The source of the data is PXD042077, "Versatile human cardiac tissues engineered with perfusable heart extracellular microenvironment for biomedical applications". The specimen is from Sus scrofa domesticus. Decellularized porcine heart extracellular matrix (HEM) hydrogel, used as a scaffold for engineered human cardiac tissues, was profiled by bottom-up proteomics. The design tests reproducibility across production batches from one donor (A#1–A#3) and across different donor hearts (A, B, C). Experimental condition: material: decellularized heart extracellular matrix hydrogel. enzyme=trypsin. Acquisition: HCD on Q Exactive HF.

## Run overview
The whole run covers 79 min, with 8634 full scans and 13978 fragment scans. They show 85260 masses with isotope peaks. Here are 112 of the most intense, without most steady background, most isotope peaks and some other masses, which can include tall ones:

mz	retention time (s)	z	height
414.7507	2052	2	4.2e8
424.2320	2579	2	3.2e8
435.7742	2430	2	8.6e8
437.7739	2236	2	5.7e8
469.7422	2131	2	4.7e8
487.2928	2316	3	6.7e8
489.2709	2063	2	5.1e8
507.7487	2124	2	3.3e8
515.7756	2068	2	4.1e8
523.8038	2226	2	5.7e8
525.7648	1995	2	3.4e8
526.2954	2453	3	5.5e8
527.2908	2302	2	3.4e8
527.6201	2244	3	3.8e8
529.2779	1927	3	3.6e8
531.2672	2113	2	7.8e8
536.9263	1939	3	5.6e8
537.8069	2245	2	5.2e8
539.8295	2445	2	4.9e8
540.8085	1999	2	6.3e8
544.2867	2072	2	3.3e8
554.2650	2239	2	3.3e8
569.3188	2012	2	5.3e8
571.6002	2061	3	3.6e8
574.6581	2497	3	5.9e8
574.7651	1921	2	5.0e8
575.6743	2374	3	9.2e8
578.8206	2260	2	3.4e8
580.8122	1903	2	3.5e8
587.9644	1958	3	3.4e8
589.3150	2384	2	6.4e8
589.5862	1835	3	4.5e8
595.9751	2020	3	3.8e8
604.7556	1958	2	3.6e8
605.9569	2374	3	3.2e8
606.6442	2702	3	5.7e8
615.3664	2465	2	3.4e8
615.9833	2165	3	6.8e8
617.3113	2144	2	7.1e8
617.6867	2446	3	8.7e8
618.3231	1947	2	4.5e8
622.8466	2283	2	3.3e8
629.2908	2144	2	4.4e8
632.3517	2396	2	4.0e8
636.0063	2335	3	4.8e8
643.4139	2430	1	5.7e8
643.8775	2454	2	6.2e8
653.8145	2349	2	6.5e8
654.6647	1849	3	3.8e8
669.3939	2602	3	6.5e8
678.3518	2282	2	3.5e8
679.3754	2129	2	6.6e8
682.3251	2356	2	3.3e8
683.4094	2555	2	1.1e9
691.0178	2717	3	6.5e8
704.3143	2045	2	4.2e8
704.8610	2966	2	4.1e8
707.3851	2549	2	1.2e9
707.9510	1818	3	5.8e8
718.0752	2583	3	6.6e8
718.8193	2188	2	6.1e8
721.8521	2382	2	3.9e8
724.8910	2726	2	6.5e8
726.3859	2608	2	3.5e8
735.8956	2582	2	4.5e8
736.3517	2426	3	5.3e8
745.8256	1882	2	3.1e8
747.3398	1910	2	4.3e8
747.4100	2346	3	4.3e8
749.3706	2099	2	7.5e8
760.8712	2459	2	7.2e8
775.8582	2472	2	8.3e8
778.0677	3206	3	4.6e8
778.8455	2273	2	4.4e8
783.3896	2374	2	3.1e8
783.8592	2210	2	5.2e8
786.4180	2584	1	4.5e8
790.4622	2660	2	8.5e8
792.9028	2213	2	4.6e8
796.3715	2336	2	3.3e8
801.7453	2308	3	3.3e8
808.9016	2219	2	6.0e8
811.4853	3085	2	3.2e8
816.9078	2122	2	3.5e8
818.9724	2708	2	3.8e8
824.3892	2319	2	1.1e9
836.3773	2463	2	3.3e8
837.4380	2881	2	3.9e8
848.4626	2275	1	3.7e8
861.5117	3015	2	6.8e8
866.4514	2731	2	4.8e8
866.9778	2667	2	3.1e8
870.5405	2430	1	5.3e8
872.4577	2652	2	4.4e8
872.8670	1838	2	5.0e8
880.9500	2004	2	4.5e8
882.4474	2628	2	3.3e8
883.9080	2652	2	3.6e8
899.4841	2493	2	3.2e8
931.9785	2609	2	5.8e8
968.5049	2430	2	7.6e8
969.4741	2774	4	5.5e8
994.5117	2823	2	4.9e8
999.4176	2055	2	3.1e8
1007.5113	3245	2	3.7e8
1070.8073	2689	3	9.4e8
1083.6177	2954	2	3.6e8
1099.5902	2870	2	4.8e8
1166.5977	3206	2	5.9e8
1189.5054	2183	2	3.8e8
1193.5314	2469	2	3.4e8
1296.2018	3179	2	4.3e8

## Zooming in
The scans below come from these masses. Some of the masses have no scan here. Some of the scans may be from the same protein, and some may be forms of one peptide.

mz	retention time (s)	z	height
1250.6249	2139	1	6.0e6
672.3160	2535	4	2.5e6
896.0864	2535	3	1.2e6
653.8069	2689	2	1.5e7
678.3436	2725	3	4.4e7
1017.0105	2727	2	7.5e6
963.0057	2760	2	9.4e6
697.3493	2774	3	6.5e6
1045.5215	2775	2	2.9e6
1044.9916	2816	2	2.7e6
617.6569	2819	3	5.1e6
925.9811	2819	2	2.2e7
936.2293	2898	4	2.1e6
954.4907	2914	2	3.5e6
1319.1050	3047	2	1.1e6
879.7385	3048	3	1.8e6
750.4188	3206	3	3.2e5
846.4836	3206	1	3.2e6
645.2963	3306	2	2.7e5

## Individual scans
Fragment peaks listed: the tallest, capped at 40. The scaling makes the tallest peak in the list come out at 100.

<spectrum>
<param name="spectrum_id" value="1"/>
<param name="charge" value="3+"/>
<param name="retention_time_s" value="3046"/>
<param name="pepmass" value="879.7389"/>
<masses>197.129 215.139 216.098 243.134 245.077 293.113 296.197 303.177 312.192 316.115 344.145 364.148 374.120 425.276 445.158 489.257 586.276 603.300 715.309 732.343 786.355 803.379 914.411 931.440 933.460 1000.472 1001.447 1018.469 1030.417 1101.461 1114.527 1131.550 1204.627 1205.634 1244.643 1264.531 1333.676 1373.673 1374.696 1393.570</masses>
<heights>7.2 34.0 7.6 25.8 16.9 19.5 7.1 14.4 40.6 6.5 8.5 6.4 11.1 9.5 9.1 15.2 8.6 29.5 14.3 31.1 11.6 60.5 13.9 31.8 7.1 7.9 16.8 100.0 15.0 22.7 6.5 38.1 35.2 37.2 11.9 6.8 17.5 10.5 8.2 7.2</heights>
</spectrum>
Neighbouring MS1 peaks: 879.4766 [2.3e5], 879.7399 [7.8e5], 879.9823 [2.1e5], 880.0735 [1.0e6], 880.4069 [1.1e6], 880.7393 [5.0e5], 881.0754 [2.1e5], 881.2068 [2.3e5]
Sequence: ELVDEEADEAYELLSQAENWQR (near certain, 99%)
Identified fragments: y8 at 1018.469, y6 at 803.379, y9 at 1131.550, a2 at 215.139, y7 at 931.440, y5 at 732.343, y4 at 603.300, b2 at 243.134, b10 at 1101.461, internal YE at 293.113, internal DE at 245.077, y8-17 at 1001.447, y3 at 489.257, b9 at 1030.417, y2 at 303.177, b6 at 715.309, y7-17 at 914.411, y10 at 1244.643, b7 at 786.355, internal DEE at 374.120, y11 at 1373.673, internal DEEA at 445.158, b5 at 586.276, internal VDE at 344.145, y8-18 at 1000.472, internal SQ at 216.098, b12 at 1393.570, b11 at 1264.531, y9-17 at 1114.527, internal EAD at 316.115, internal EAY at 364.148

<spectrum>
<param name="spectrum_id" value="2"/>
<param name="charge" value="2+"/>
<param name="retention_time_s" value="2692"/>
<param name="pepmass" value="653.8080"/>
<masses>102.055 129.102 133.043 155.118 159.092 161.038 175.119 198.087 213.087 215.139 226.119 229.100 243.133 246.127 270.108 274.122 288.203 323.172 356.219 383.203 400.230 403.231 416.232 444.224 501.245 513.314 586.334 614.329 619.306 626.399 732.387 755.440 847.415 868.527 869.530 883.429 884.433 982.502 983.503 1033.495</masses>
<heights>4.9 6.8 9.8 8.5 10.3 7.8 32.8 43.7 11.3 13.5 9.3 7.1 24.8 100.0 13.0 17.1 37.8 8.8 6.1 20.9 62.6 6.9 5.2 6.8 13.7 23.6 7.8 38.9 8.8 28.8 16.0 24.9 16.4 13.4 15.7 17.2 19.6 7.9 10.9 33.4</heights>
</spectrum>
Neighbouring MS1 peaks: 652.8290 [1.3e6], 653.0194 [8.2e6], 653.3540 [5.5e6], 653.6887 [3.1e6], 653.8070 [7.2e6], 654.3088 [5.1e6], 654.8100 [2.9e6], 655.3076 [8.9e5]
Sequence: C(+57.02)IWDLTDDLR (near certain, 99%)
Identified fragments: a2 at 246.127, y2 at 288.203, y8 at 1033.495, y1 at 175.119, b2 at 274.122, y7 at 847.415, y6 at 732.387, Imm-W at 159.092, a1 at 133.043, y5 at 619.306, y3 at 403.231

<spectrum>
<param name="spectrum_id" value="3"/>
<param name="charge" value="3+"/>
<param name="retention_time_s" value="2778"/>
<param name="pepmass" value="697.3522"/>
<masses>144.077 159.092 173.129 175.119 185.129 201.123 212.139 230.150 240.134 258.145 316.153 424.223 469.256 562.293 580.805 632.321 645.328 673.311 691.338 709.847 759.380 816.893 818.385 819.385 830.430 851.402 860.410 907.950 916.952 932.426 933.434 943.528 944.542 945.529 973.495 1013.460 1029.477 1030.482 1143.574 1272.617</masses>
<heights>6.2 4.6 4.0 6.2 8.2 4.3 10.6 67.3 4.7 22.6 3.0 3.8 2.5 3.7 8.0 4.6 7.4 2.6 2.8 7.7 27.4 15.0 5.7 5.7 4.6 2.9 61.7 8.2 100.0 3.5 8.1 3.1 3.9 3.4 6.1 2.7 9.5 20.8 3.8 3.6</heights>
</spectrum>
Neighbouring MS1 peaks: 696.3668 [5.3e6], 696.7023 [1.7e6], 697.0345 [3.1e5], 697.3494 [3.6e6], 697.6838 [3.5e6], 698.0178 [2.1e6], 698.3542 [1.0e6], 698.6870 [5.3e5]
Sequence: (+57.02)-SLLSDVEELAERETQASR (very likely, 85%) or something else (long shot, 15%)
Identified fragments: y16^2 at 916.952, a2 at 230.150, y15^2 at 860.410, y13^2 at 759.380, b2 at 258.145, y9-17 at 1030.482, y14^2 at 816.893, y16-18^2 at 907.950, internal LA at 185.129, y10^2 at 580.805, y12^2 at 709.847, y11^2 at 645.328, y1 at 175.119, y17^2 at 973.495, b2-18 at 240.134, internal LS at 201.123, internal LS-28 at 173.129, y7^2 at 424.223, y10-17 at 1143.574, y5 at 562.293, y11-17 at 1272.617, internal LSD at 316.153, y15-18^2 at 851.402, y6 at 691.338

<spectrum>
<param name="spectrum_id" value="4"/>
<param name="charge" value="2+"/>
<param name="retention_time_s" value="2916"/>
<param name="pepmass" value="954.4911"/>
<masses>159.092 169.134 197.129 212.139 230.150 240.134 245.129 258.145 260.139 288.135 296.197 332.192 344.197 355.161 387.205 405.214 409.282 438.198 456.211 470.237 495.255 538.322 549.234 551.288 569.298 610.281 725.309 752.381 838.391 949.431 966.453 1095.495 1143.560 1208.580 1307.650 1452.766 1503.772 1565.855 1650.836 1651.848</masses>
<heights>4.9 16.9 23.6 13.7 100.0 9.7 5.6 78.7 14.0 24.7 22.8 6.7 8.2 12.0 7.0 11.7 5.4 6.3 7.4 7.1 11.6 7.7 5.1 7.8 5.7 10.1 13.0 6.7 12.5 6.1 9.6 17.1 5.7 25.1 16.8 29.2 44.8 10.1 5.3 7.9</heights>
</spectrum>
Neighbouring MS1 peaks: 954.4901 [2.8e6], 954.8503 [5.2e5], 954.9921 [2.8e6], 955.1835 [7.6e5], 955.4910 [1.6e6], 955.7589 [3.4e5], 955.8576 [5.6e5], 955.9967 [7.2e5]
Sequence: (+57.02)-SLFPVVLEQLDDYNAK (likely, 65%) or something else (long shot, 35%)
Identified fragments: a2 at 230.150, b2 at 258.145, y13 at 1503.772, y10 at 1208.580, internal PV at 197.129, internal PVV at 296.197, y9 at 1095.495, internal PV-28 at 169.134, y11 at 1307.650, y6 at 725.309, y7 at 838.391, b3 at 405.214, y4 at 495.255, y5 at 610.281, b2-18 at 240.134, y8 at 966.453, internal FPV at 344.197, y14 13C at 1651.848, internal PVVLE at 538.322, b3-18 at 387.205, y13^2 at 752.381, y3 at 332.192, y8-17 at 949.431, internal FP at 245.129, internal PVVL at 409.282, y14 at 1650.836

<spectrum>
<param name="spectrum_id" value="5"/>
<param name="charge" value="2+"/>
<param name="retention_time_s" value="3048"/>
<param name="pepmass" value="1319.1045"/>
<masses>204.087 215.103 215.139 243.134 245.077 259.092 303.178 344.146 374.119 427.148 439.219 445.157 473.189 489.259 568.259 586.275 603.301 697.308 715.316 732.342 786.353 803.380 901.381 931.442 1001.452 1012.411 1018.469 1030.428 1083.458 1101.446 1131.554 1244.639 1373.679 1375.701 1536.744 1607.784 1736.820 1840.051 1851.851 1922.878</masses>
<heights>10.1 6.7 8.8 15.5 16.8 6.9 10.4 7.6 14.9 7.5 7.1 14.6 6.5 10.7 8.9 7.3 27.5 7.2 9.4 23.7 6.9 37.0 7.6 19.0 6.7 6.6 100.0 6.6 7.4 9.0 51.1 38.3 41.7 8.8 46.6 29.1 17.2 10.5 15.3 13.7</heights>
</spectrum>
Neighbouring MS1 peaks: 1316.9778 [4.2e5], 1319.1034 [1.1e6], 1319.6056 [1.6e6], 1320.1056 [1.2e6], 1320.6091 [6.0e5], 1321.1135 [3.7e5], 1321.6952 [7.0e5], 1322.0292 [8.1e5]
Same neutral mass as scan 1, in a different charge state and at about the same time. Recurring here: that scan's y4, y5, y6, y7, y8, y9, y10 and y11.
Sequence: ELVDEEADEAYELLSQAENWQR (near certain, 99%)
Identified fragments: y8 at 1018.469, y9 at 1131.554, y12 at 1536.744, y11 at 1373.679, y10 at 1244.639, y6 at 803.380, y13 at 1607.784, y4 at 603.301, y5 at 732.342, y7 at 931.442, y14 at 1736.820, internal DE at 245.077, b2 at 243.134, y15 at 1851.851, internal DEE at 374.119, internal DEEA at 445.157, y16 at 1922.878, y3 at 489.259, y2 at 303.178, b6 at 715.316, b5-18 at 568.259, a2 at 215.139, b8 at 901.381, internal VDE at 344.146, b10-18 at 1083.458, b5 at 586.275, b6-18 at 697.308, b4-18 at 439.219, internal EE at 259.092, b7 at 786.353, internal VD at 215.103, y8-17 at 1001.452, b9-18 at 1012.411, b9 at 1030.428, internal VDEE at 473.189

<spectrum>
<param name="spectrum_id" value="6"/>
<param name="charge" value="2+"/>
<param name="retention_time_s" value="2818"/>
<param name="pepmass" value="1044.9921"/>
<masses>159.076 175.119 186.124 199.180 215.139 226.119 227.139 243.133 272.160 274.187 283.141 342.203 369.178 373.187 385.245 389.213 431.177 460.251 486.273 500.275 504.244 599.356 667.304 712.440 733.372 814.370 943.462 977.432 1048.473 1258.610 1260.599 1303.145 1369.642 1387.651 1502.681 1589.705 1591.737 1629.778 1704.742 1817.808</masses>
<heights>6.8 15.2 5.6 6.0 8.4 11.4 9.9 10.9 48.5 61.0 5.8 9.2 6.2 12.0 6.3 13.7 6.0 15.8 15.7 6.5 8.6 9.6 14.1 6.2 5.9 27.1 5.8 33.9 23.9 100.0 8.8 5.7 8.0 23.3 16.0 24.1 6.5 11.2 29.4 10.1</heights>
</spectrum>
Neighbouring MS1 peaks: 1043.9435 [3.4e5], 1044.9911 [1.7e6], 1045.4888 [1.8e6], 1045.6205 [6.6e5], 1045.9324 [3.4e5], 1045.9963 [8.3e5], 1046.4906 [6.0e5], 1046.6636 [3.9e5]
Sequence: SAILDSDEPLAYFYDDVR (near certain, 99%)
Identified fragments: y10 at 1258.610, y2 at 274.187, b3 at 272.160, y7 at 977.432, y14 at 1704.742, y6 at 814.370, y13 at 1589.705, y8 at 1048.473, y11 at 1387.651, y12 at 1502.681, y1 at 175.119, y5 at 667.304, y3 at 389.213, y15 at 1817.808, internal ILD at 342.203, y4 at 504.244, y11-18 at 1369.642, b2 at 159.076, b5 at 500.275, b4 at 385.245, internal LDSD at 431.177

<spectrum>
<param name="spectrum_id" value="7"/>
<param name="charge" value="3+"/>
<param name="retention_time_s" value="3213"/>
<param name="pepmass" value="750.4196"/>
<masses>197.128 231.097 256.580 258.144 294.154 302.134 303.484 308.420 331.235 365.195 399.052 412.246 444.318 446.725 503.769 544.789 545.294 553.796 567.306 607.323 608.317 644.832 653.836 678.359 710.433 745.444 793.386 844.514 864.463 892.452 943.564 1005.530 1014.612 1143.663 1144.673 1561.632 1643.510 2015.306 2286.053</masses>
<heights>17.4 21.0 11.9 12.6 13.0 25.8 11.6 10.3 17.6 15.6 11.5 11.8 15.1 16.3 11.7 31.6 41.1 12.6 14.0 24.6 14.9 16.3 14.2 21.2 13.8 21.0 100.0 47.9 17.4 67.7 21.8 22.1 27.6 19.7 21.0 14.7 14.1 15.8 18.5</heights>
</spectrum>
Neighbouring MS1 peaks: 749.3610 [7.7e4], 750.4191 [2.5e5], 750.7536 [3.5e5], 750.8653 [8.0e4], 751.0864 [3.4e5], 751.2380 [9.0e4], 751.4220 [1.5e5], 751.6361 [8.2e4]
Sequence: (+57.02)-VHAELADVLTEAVVDSVLAIK (toss-up, 45%) or VH(+57.02)AELADVLTEAVVDSVLAIK (long shot, 25%) or something else (long shot, 30%)
Identified fragments for the leading candidate: b7 at 793.386, b8 at 892.452, y8 at 844.514, b10-18^2 13C at 545.294, b10-18^2 at 544.789, y10 at 1014.612, internal TEA at 302.134, b5 at 607.323, b9 at 1005.530, b6 at 678.359, y7 at 745.444, y11 13C at 1144.673, internal TE at 231.097, y11 at 1143.663, y3 at 331.235, a8 at 864.463, b8^2 at 446.725, b12-18^2 at 644.832, b3 at 365.195, y4 at 444.318, b12^2 at 653.836, b2 at 294.154, b10^2 at 553.796

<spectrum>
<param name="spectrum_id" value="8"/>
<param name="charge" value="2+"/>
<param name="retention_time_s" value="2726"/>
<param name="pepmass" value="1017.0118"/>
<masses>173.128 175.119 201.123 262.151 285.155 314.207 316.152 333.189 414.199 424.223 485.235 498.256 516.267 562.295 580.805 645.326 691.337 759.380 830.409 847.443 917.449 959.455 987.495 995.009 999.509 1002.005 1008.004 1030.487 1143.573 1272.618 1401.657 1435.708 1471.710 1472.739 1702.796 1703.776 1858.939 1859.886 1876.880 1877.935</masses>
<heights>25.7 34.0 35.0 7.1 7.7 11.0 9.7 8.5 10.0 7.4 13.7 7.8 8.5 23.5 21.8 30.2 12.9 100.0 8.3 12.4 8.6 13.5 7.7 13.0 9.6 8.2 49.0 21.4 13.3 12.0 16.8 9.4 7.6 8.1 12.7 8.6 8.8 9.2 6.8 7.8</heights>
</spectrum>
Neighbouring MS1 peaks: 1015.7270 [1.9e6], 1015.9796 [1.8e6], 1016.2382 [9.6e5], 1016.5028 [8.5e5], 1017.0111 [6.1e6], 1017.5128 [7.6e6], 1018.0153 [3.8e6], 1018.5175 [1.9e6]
Against scan 3, this peptide measures about 57.03 Da lighter. Recurring here: scan 3's y1, y5, y6, y10^2, y11^2 and y13^2. Moved by the same mass: scan 3's b2 to 201.123.
Sequence: SLLSDVEELAERETQASR (near certain, 99%)
Identified fragments: y13^2 at 759.380, parent-18^2 at 1008.004, b2 at 201.123, y1 at 175.119, y11^2 at 645.326, a2 at 173.128, y5 at 562.295, y10^2 at 580.805, y9-17 at 1030.487, y12-17 at 1401.657, y8-17 at 959.455, y10-17 at 1143.573, y6 at 691.337, y15-17 at 1702.796, y7 at 847.443, y11-17 at 1272.618, b3 at 314.207, internal LSD at 316.152, y3 at 333.189, b5 at 516.267, y7-17 at 830.409, b5-18 at 498.256, y2 at 262.151

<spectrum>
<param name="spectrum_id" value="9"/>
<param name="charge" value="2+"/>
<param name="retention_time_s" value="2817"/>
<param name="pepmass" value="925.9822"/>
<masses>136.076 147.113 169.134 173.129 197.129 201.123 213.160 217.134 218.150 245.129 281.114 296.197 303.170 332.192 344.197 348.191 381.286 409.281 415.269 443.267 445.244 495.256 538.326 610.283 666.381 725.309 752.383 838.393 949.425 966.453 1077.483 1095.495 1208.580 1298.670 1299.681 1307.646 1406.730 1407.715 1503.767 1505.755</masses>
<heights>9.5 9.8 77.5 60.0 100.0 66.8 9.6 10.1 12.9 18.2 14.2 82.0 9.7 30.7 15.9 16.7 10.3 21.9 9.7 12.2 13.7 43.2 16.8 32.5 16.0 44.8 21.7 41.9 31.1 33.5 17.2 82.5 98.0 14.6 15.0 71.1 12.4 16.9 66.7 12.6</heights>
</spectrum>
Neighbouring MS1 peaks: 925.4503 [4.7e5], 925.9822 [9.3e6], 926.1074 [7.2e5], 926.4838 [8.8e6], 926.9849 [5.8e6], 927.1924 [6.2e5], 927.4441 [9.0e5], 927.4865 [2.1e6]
Sequence: SLFPVVLEQLDDYNAK (near certain, 99%)
Identified fragments: internal PV at 197.129, y10 at 1208.580, y9 at 1095.495, internal PVV at 296.197, internal PV-28 at 169.134, y11 at 1307.646, b2 at 201.123, y13 at 1503.767, a2 at 173.129, y6 at 725.309, y4 at 495.256, y7 at 838.393, y8 at 966.453, y5 at 610.283, y8-17 at 949.425, y3 at 332.192, internal PVVL at 409.281, y13^2 at 752.383, internal FP at 245.129, y9-18 at 1077.483, internal PVVLE at 538.326, b3 at 348.191, internal PVVLEQ at 666.381, internal FPV at 344.197, b4 at 445.244, y2 at 218.150, internal FPVV at 443.267, internal FP-28 at 217.134, y1 at 147.113, internal VL at 213.160, Imm-Y at 136.076

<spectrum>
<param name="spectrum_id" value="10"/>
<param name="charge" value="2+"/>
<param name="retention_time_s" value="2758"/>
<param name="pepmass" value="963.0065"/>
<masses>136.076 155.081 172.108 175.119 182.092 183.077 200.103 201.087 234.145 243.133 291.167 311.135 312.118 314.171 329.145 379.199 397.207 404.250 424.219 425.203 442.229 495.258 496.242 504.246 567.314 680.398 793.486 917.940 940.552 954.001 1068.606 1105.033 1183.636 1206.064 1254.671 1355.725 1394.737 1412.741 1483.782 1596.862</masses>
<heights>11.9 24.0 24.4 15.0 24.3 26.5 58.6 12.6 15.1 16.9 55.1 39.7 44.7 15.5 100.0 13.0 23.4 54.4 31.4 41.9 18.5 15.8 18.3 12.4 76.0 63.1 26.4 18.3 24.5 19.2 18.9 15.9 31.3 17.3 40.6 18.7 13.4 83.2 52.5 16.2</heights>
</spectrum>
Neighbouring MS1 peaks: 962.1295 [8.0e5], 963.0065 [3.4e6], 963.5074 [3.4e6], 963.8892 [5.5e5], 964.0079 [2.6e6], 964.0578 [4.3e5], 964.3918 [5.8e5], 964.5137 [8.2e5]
Sequence: QAELAGTADQFILYLGSK (near certain, 99%)
Identified fragments: b3 at 329.145, y13 at 1412.741, y5 at 567.314, y6 at 680.398, b2 at 200.103, y3 at 291.167, y4 at 404.250, y14 at 1483.782, b3-17 at 312.118, b4-17 at 425.203, y11 at 1254.671, b3-18 at 311.135, b4-18 at 424.219, y10 at 1183.636, b2-17 at 183.077, y7 at 793.486, y8 at 940.552, a2 at 172.108, b2-18 at 182.092, parent-18^2 at 954.001, y9 at 1068.606, y12 at 1355.725, b4 at 442.229, b5-17 at 496.242, internal EL at 243.133, y15 at 1596.862, b5-18 at 495.258, internal AEL at 314.171, y2 at 234.145, y13-18 at 1394.737, internal AE at 201.087, internal DQFI at 504.246, Imm-Y at 136.076

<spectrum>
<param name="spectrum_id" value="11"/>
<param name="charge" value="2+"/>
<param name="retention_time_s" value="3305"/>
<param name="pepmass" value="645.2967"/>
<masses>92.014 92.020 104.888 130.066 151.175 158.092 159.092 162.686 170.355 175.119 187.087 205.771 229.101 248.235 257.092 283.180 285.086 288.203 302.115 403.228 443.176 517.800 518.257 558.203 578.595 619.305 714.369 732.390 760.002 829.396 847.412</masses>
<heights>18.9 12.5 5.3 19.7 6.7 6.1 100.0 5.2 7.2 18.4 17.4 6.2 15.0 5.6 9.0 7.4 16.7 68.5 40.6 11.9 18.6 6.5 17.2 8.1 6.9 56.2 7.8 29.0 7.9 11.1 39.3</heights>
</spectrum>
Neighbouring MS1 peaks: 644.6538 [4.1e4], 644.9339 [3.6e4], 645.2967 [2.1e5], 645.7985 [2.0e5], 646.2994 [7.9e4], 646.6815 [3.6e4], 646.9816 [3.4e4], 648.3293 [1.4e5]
Relative to scan 2, this peptide measures about 17.02 Da lighter. Shared peaks include that scan's y1, y2, y3, y5, y6 and y7. Moved by the same mass: that scan's b2 to 257.092.
Sequence: C(+39.99)IWDLTDDLR (likely, 75%) or something else (long shot, 25%)
Identified fragments: Imm-W at 159.092, y2 at 288.203, y5 at 619.305, internal WD at 302.115, y7 at 847.412, y6 at 732.390, b3 at 443.176, y1 at 175.119, y4 at 518.257, a2 at 229.101, y3 at 403.228, y7-18 at 829.396, b2 at 257.092, b4 at 558.203, y6-18 at 714.369, y1-17 at 158.092

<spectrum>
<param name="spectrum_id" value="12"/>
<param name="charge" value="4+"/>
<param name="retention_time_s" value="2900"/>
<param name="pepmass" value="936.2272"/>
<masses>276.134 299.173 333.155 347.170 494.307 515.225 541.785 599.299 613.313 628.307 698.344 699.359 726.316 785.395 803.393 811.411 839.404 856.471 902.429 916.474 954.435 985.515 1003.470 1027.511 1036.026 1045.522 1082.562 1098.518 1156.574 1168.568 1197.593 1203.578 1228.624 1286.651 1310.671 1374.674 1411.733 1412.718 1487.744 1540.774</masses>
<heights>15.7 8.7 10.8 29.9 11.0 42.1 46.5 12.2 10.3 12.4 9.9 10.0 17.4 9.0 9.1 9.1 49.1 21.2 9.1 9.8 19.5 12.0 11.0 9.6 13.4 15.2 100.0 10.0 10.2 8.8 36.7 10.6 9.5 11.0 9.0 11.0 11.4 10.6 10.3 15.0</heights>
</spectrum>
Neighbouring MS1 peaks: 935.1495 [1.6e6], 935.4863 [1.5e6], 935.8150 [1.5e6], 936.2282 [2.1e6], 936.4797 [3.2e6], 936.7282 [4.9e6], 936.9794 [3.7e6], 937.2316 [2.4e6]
Sequence: QAFQGLASLEQLYLHFNQIETLDPESFQHLPK (very likely, 90%)
Identified fragments: y9 at 1082.562, y9^2 at 541.785, b5-17 at 515.225, y10 at 1197.593, b3 at 347.170, y7 at 856.471, internal PESFQH at 726.316, internal FQ at 276.134, b10 at 1045.522, y13 at 1540.774, b18-18^2 at 1036.026, b6-17 at 628.307, y10^2 at 599.299, y8 at 985.515, y12 at 1411.733, y4 at 494.307, b12 at 1286.651, internal FQG at 333.155, b11-17 at 1156.574, b7-17 at 699.359, b9 at 916.474, b10-18 at 1027.511, y20^2 at 1228.624, b8 at 803.393, b8-18 at 785.395, y11 at 1310.671, internal QGL at 299.173

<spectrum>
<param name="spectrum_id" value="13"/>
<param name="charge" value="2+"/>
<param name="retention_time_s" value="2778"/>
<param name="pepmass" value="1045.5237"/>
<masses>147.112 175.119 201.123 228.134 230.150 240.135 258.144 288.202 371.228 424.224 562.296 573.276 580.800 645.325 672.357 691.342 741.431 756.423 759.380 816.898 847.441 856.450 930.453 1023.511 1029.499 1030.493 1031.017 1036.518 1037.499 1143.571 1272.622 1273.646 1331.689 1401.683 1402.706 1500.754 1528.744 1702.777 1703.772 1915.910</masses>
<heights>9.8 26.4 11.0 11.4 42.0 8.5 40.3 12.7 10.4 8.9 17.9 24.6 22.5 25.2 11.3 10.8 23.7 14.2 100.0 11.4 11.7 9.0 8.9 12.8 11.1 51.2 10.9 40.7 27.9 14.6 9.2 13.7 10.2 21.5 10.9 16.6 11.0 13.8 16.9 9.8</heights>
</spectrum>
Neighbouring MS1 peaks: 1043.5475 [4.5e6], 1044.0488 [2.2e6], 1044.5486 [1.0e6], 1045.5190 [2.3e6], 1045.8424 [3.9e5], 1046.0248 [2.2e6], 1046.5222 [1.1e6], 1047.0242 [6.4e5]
The same neutral mass as scan 3, at another charge and at about the same time. Recurring here: that scan's b2, y1, y5, y6, y10^2, y11^2, y13^2 and y14^2.
Sequence: (+57.02)-SLLSDVEELAERETQASR (likely, 70%) or something else (long shot, 30%)
Identified fragments: y13^2 at 759.380, y9-17 at 1030.493, a2 at 230.150, parent-18^2 at 1036.518, b2 at 258.144, y1 at 175.119, y11^2 at 645.325, b5 at 573.276, y10^2 at 580.800, y12-17 at 1401.683, y5 at 562.296, y15-17 13C at 1703.772, y13-17 at 1500.754, y10-17 at 1143.571, y15-17 at 1702.777, y7 at 847.441, y14^2 at 816.898, b6 at 672.357, y9-18 at 1029.499, b13 at 1528.744, internal LS at 201.123, y6 at 691.342, b3 at 371.228, b17 at 1915.910, y11-17 at 1272.622, b8 at 930.453, b2-18 at 240.135

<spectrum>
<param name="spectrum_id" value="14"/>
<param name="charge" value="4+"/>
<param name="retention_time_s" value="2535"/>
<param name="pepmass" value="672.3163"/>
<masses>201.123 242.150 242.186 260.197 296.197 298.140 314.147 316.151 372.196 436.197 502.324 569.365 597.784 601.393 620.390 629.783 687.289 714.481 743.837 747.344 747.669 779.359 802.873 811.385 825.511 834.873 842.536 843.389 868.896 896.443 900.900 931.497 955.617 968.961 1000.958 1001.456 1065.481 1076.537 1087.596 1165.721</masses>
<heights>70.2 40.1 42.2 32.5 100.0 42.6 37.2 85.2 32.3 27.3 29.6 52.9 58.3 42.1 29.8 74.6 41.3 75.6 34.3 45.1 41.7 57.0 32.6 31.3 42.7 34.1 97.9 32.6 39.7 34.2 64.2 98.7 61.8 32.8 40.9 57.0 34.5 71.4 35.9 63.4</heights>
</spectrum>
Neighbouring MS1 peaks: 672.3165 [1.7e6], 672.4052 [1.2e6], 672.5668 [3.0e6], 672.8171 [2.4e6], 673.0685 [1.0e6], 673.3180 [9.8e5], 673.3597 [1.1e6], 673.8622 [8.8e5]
Sequence: LSDLQESLDQALDHVRDAEDM(+15.99)NR (near certain, 99%)
Identified fragments: b3 at 316.151, y10^2 at 629.783, b2 at 201.123, y15^2 at 900.900, y10-64^2 at 597.784, y13^2 at 779.359, y17^2 13C at 1001.456, b3-18 at 298.140, y17^2 at 1000.958, y15-64^2 at 868.896, y18^2 at 1065.481, y12^2 at 743.837, y14-17^2 at 834.873, y17-64^2 at 968.961, y14^2 at 843.389, y3-64 at 372.196, y14-64^2 at 811.385, y3 at 436.197

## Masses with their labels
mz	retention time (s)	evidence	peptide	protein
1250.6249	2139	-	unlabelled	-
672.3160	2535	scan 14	LSDLQESLDQALDHVRDAEDM(+15.99)NR	Laminin subunit alpha-4 (A0A4X1V4N3)
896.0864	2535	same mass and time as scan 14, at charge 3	LSDLQESLDQALDHVRDAEDM(+15.99)NR	Laminin subunit alpha-4 (A0A4X1V4N3)
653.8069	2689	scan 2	C(+57.02)IWDLTDDLR	Laminin subunit alpha-4 (A0A4X1V4N3)
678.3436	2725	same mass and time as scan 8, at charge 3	SLLSDVEELAERETQASR	Laminin subunit alpha-4 (A0A4X1V4N3)
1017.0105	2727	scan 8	SLLSDVEELAERETQASR	Laminin subunit alpha-4 (A0A4X1V4N3)
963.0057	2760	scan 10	QAELAGTADQFILYLGSK	Laminin subunit alpha-4 (A0A4X1V4N3)
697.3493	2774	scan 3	(+57.02)-SLLSDVEELAERETQASR	Laminin subunit alpha-4 (A0A4X1V4N3)
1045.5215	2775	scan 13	(+57.02)-SLLSDVEELAERETQASR (uncertain)	Laminin subunit alpha-4 (A0A4X1V4N3), if the peptide is right
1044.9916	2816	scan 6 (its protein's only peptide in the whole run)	SAILDSDEPLAYFYDDVR	ACSL1 (rests on one peptide)
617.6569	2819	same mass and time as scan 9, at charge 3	SLFPVVLEQLDDYNAK	Laminin subunit alpha-4 (A0A4X1V4N3)
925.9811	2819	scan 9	SLFPVVLEQLDDYNAK	Laminin subunit alpha-4 (A0A4X1V4N3)
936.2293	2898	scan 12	QAFQGLASLEQLYLHFNQIETLDPESFQHLPK	PXDN
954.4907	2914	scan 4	(+57.02)-SLFPVVLEQLDDYNAK (uncertain)	Laminin subunit alpha-4 (A0A4X1V4N3), if the peptide is right
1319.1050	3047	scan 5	ELVDEEADEAYELLSQAENWQR	Laminin subunit alpha-4 (A0A4X1V4N3)
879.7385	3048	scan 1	ELVDEEADEAYELLSQAENWQR	Laminin subunit alpha-4 (A0A4X1V4N3)
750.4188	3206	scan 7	(+57.02)-VHAELADVLTEAVVDSVLAIK (only a guess)	CCT6A, if the peptide is right
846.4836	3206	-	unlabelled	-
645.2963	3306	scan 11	C(+39.99)IWDLTDDLR (uncertain)	Laminin subunit alpha-4 (A0A4X1V4N3), if the peptide is right

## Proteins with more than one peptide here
- Scans 1, 2, 3, 5, 8, 9, 10 and 14: 6 peptides of Laminin subunit alpha-4 (A0A4X1V4N3). These scans cover residues 276-285, 348-365, 441-462, 469-507 and 872-889 of its 1824 residues. Scans 4, 11 and 13 may belong here too.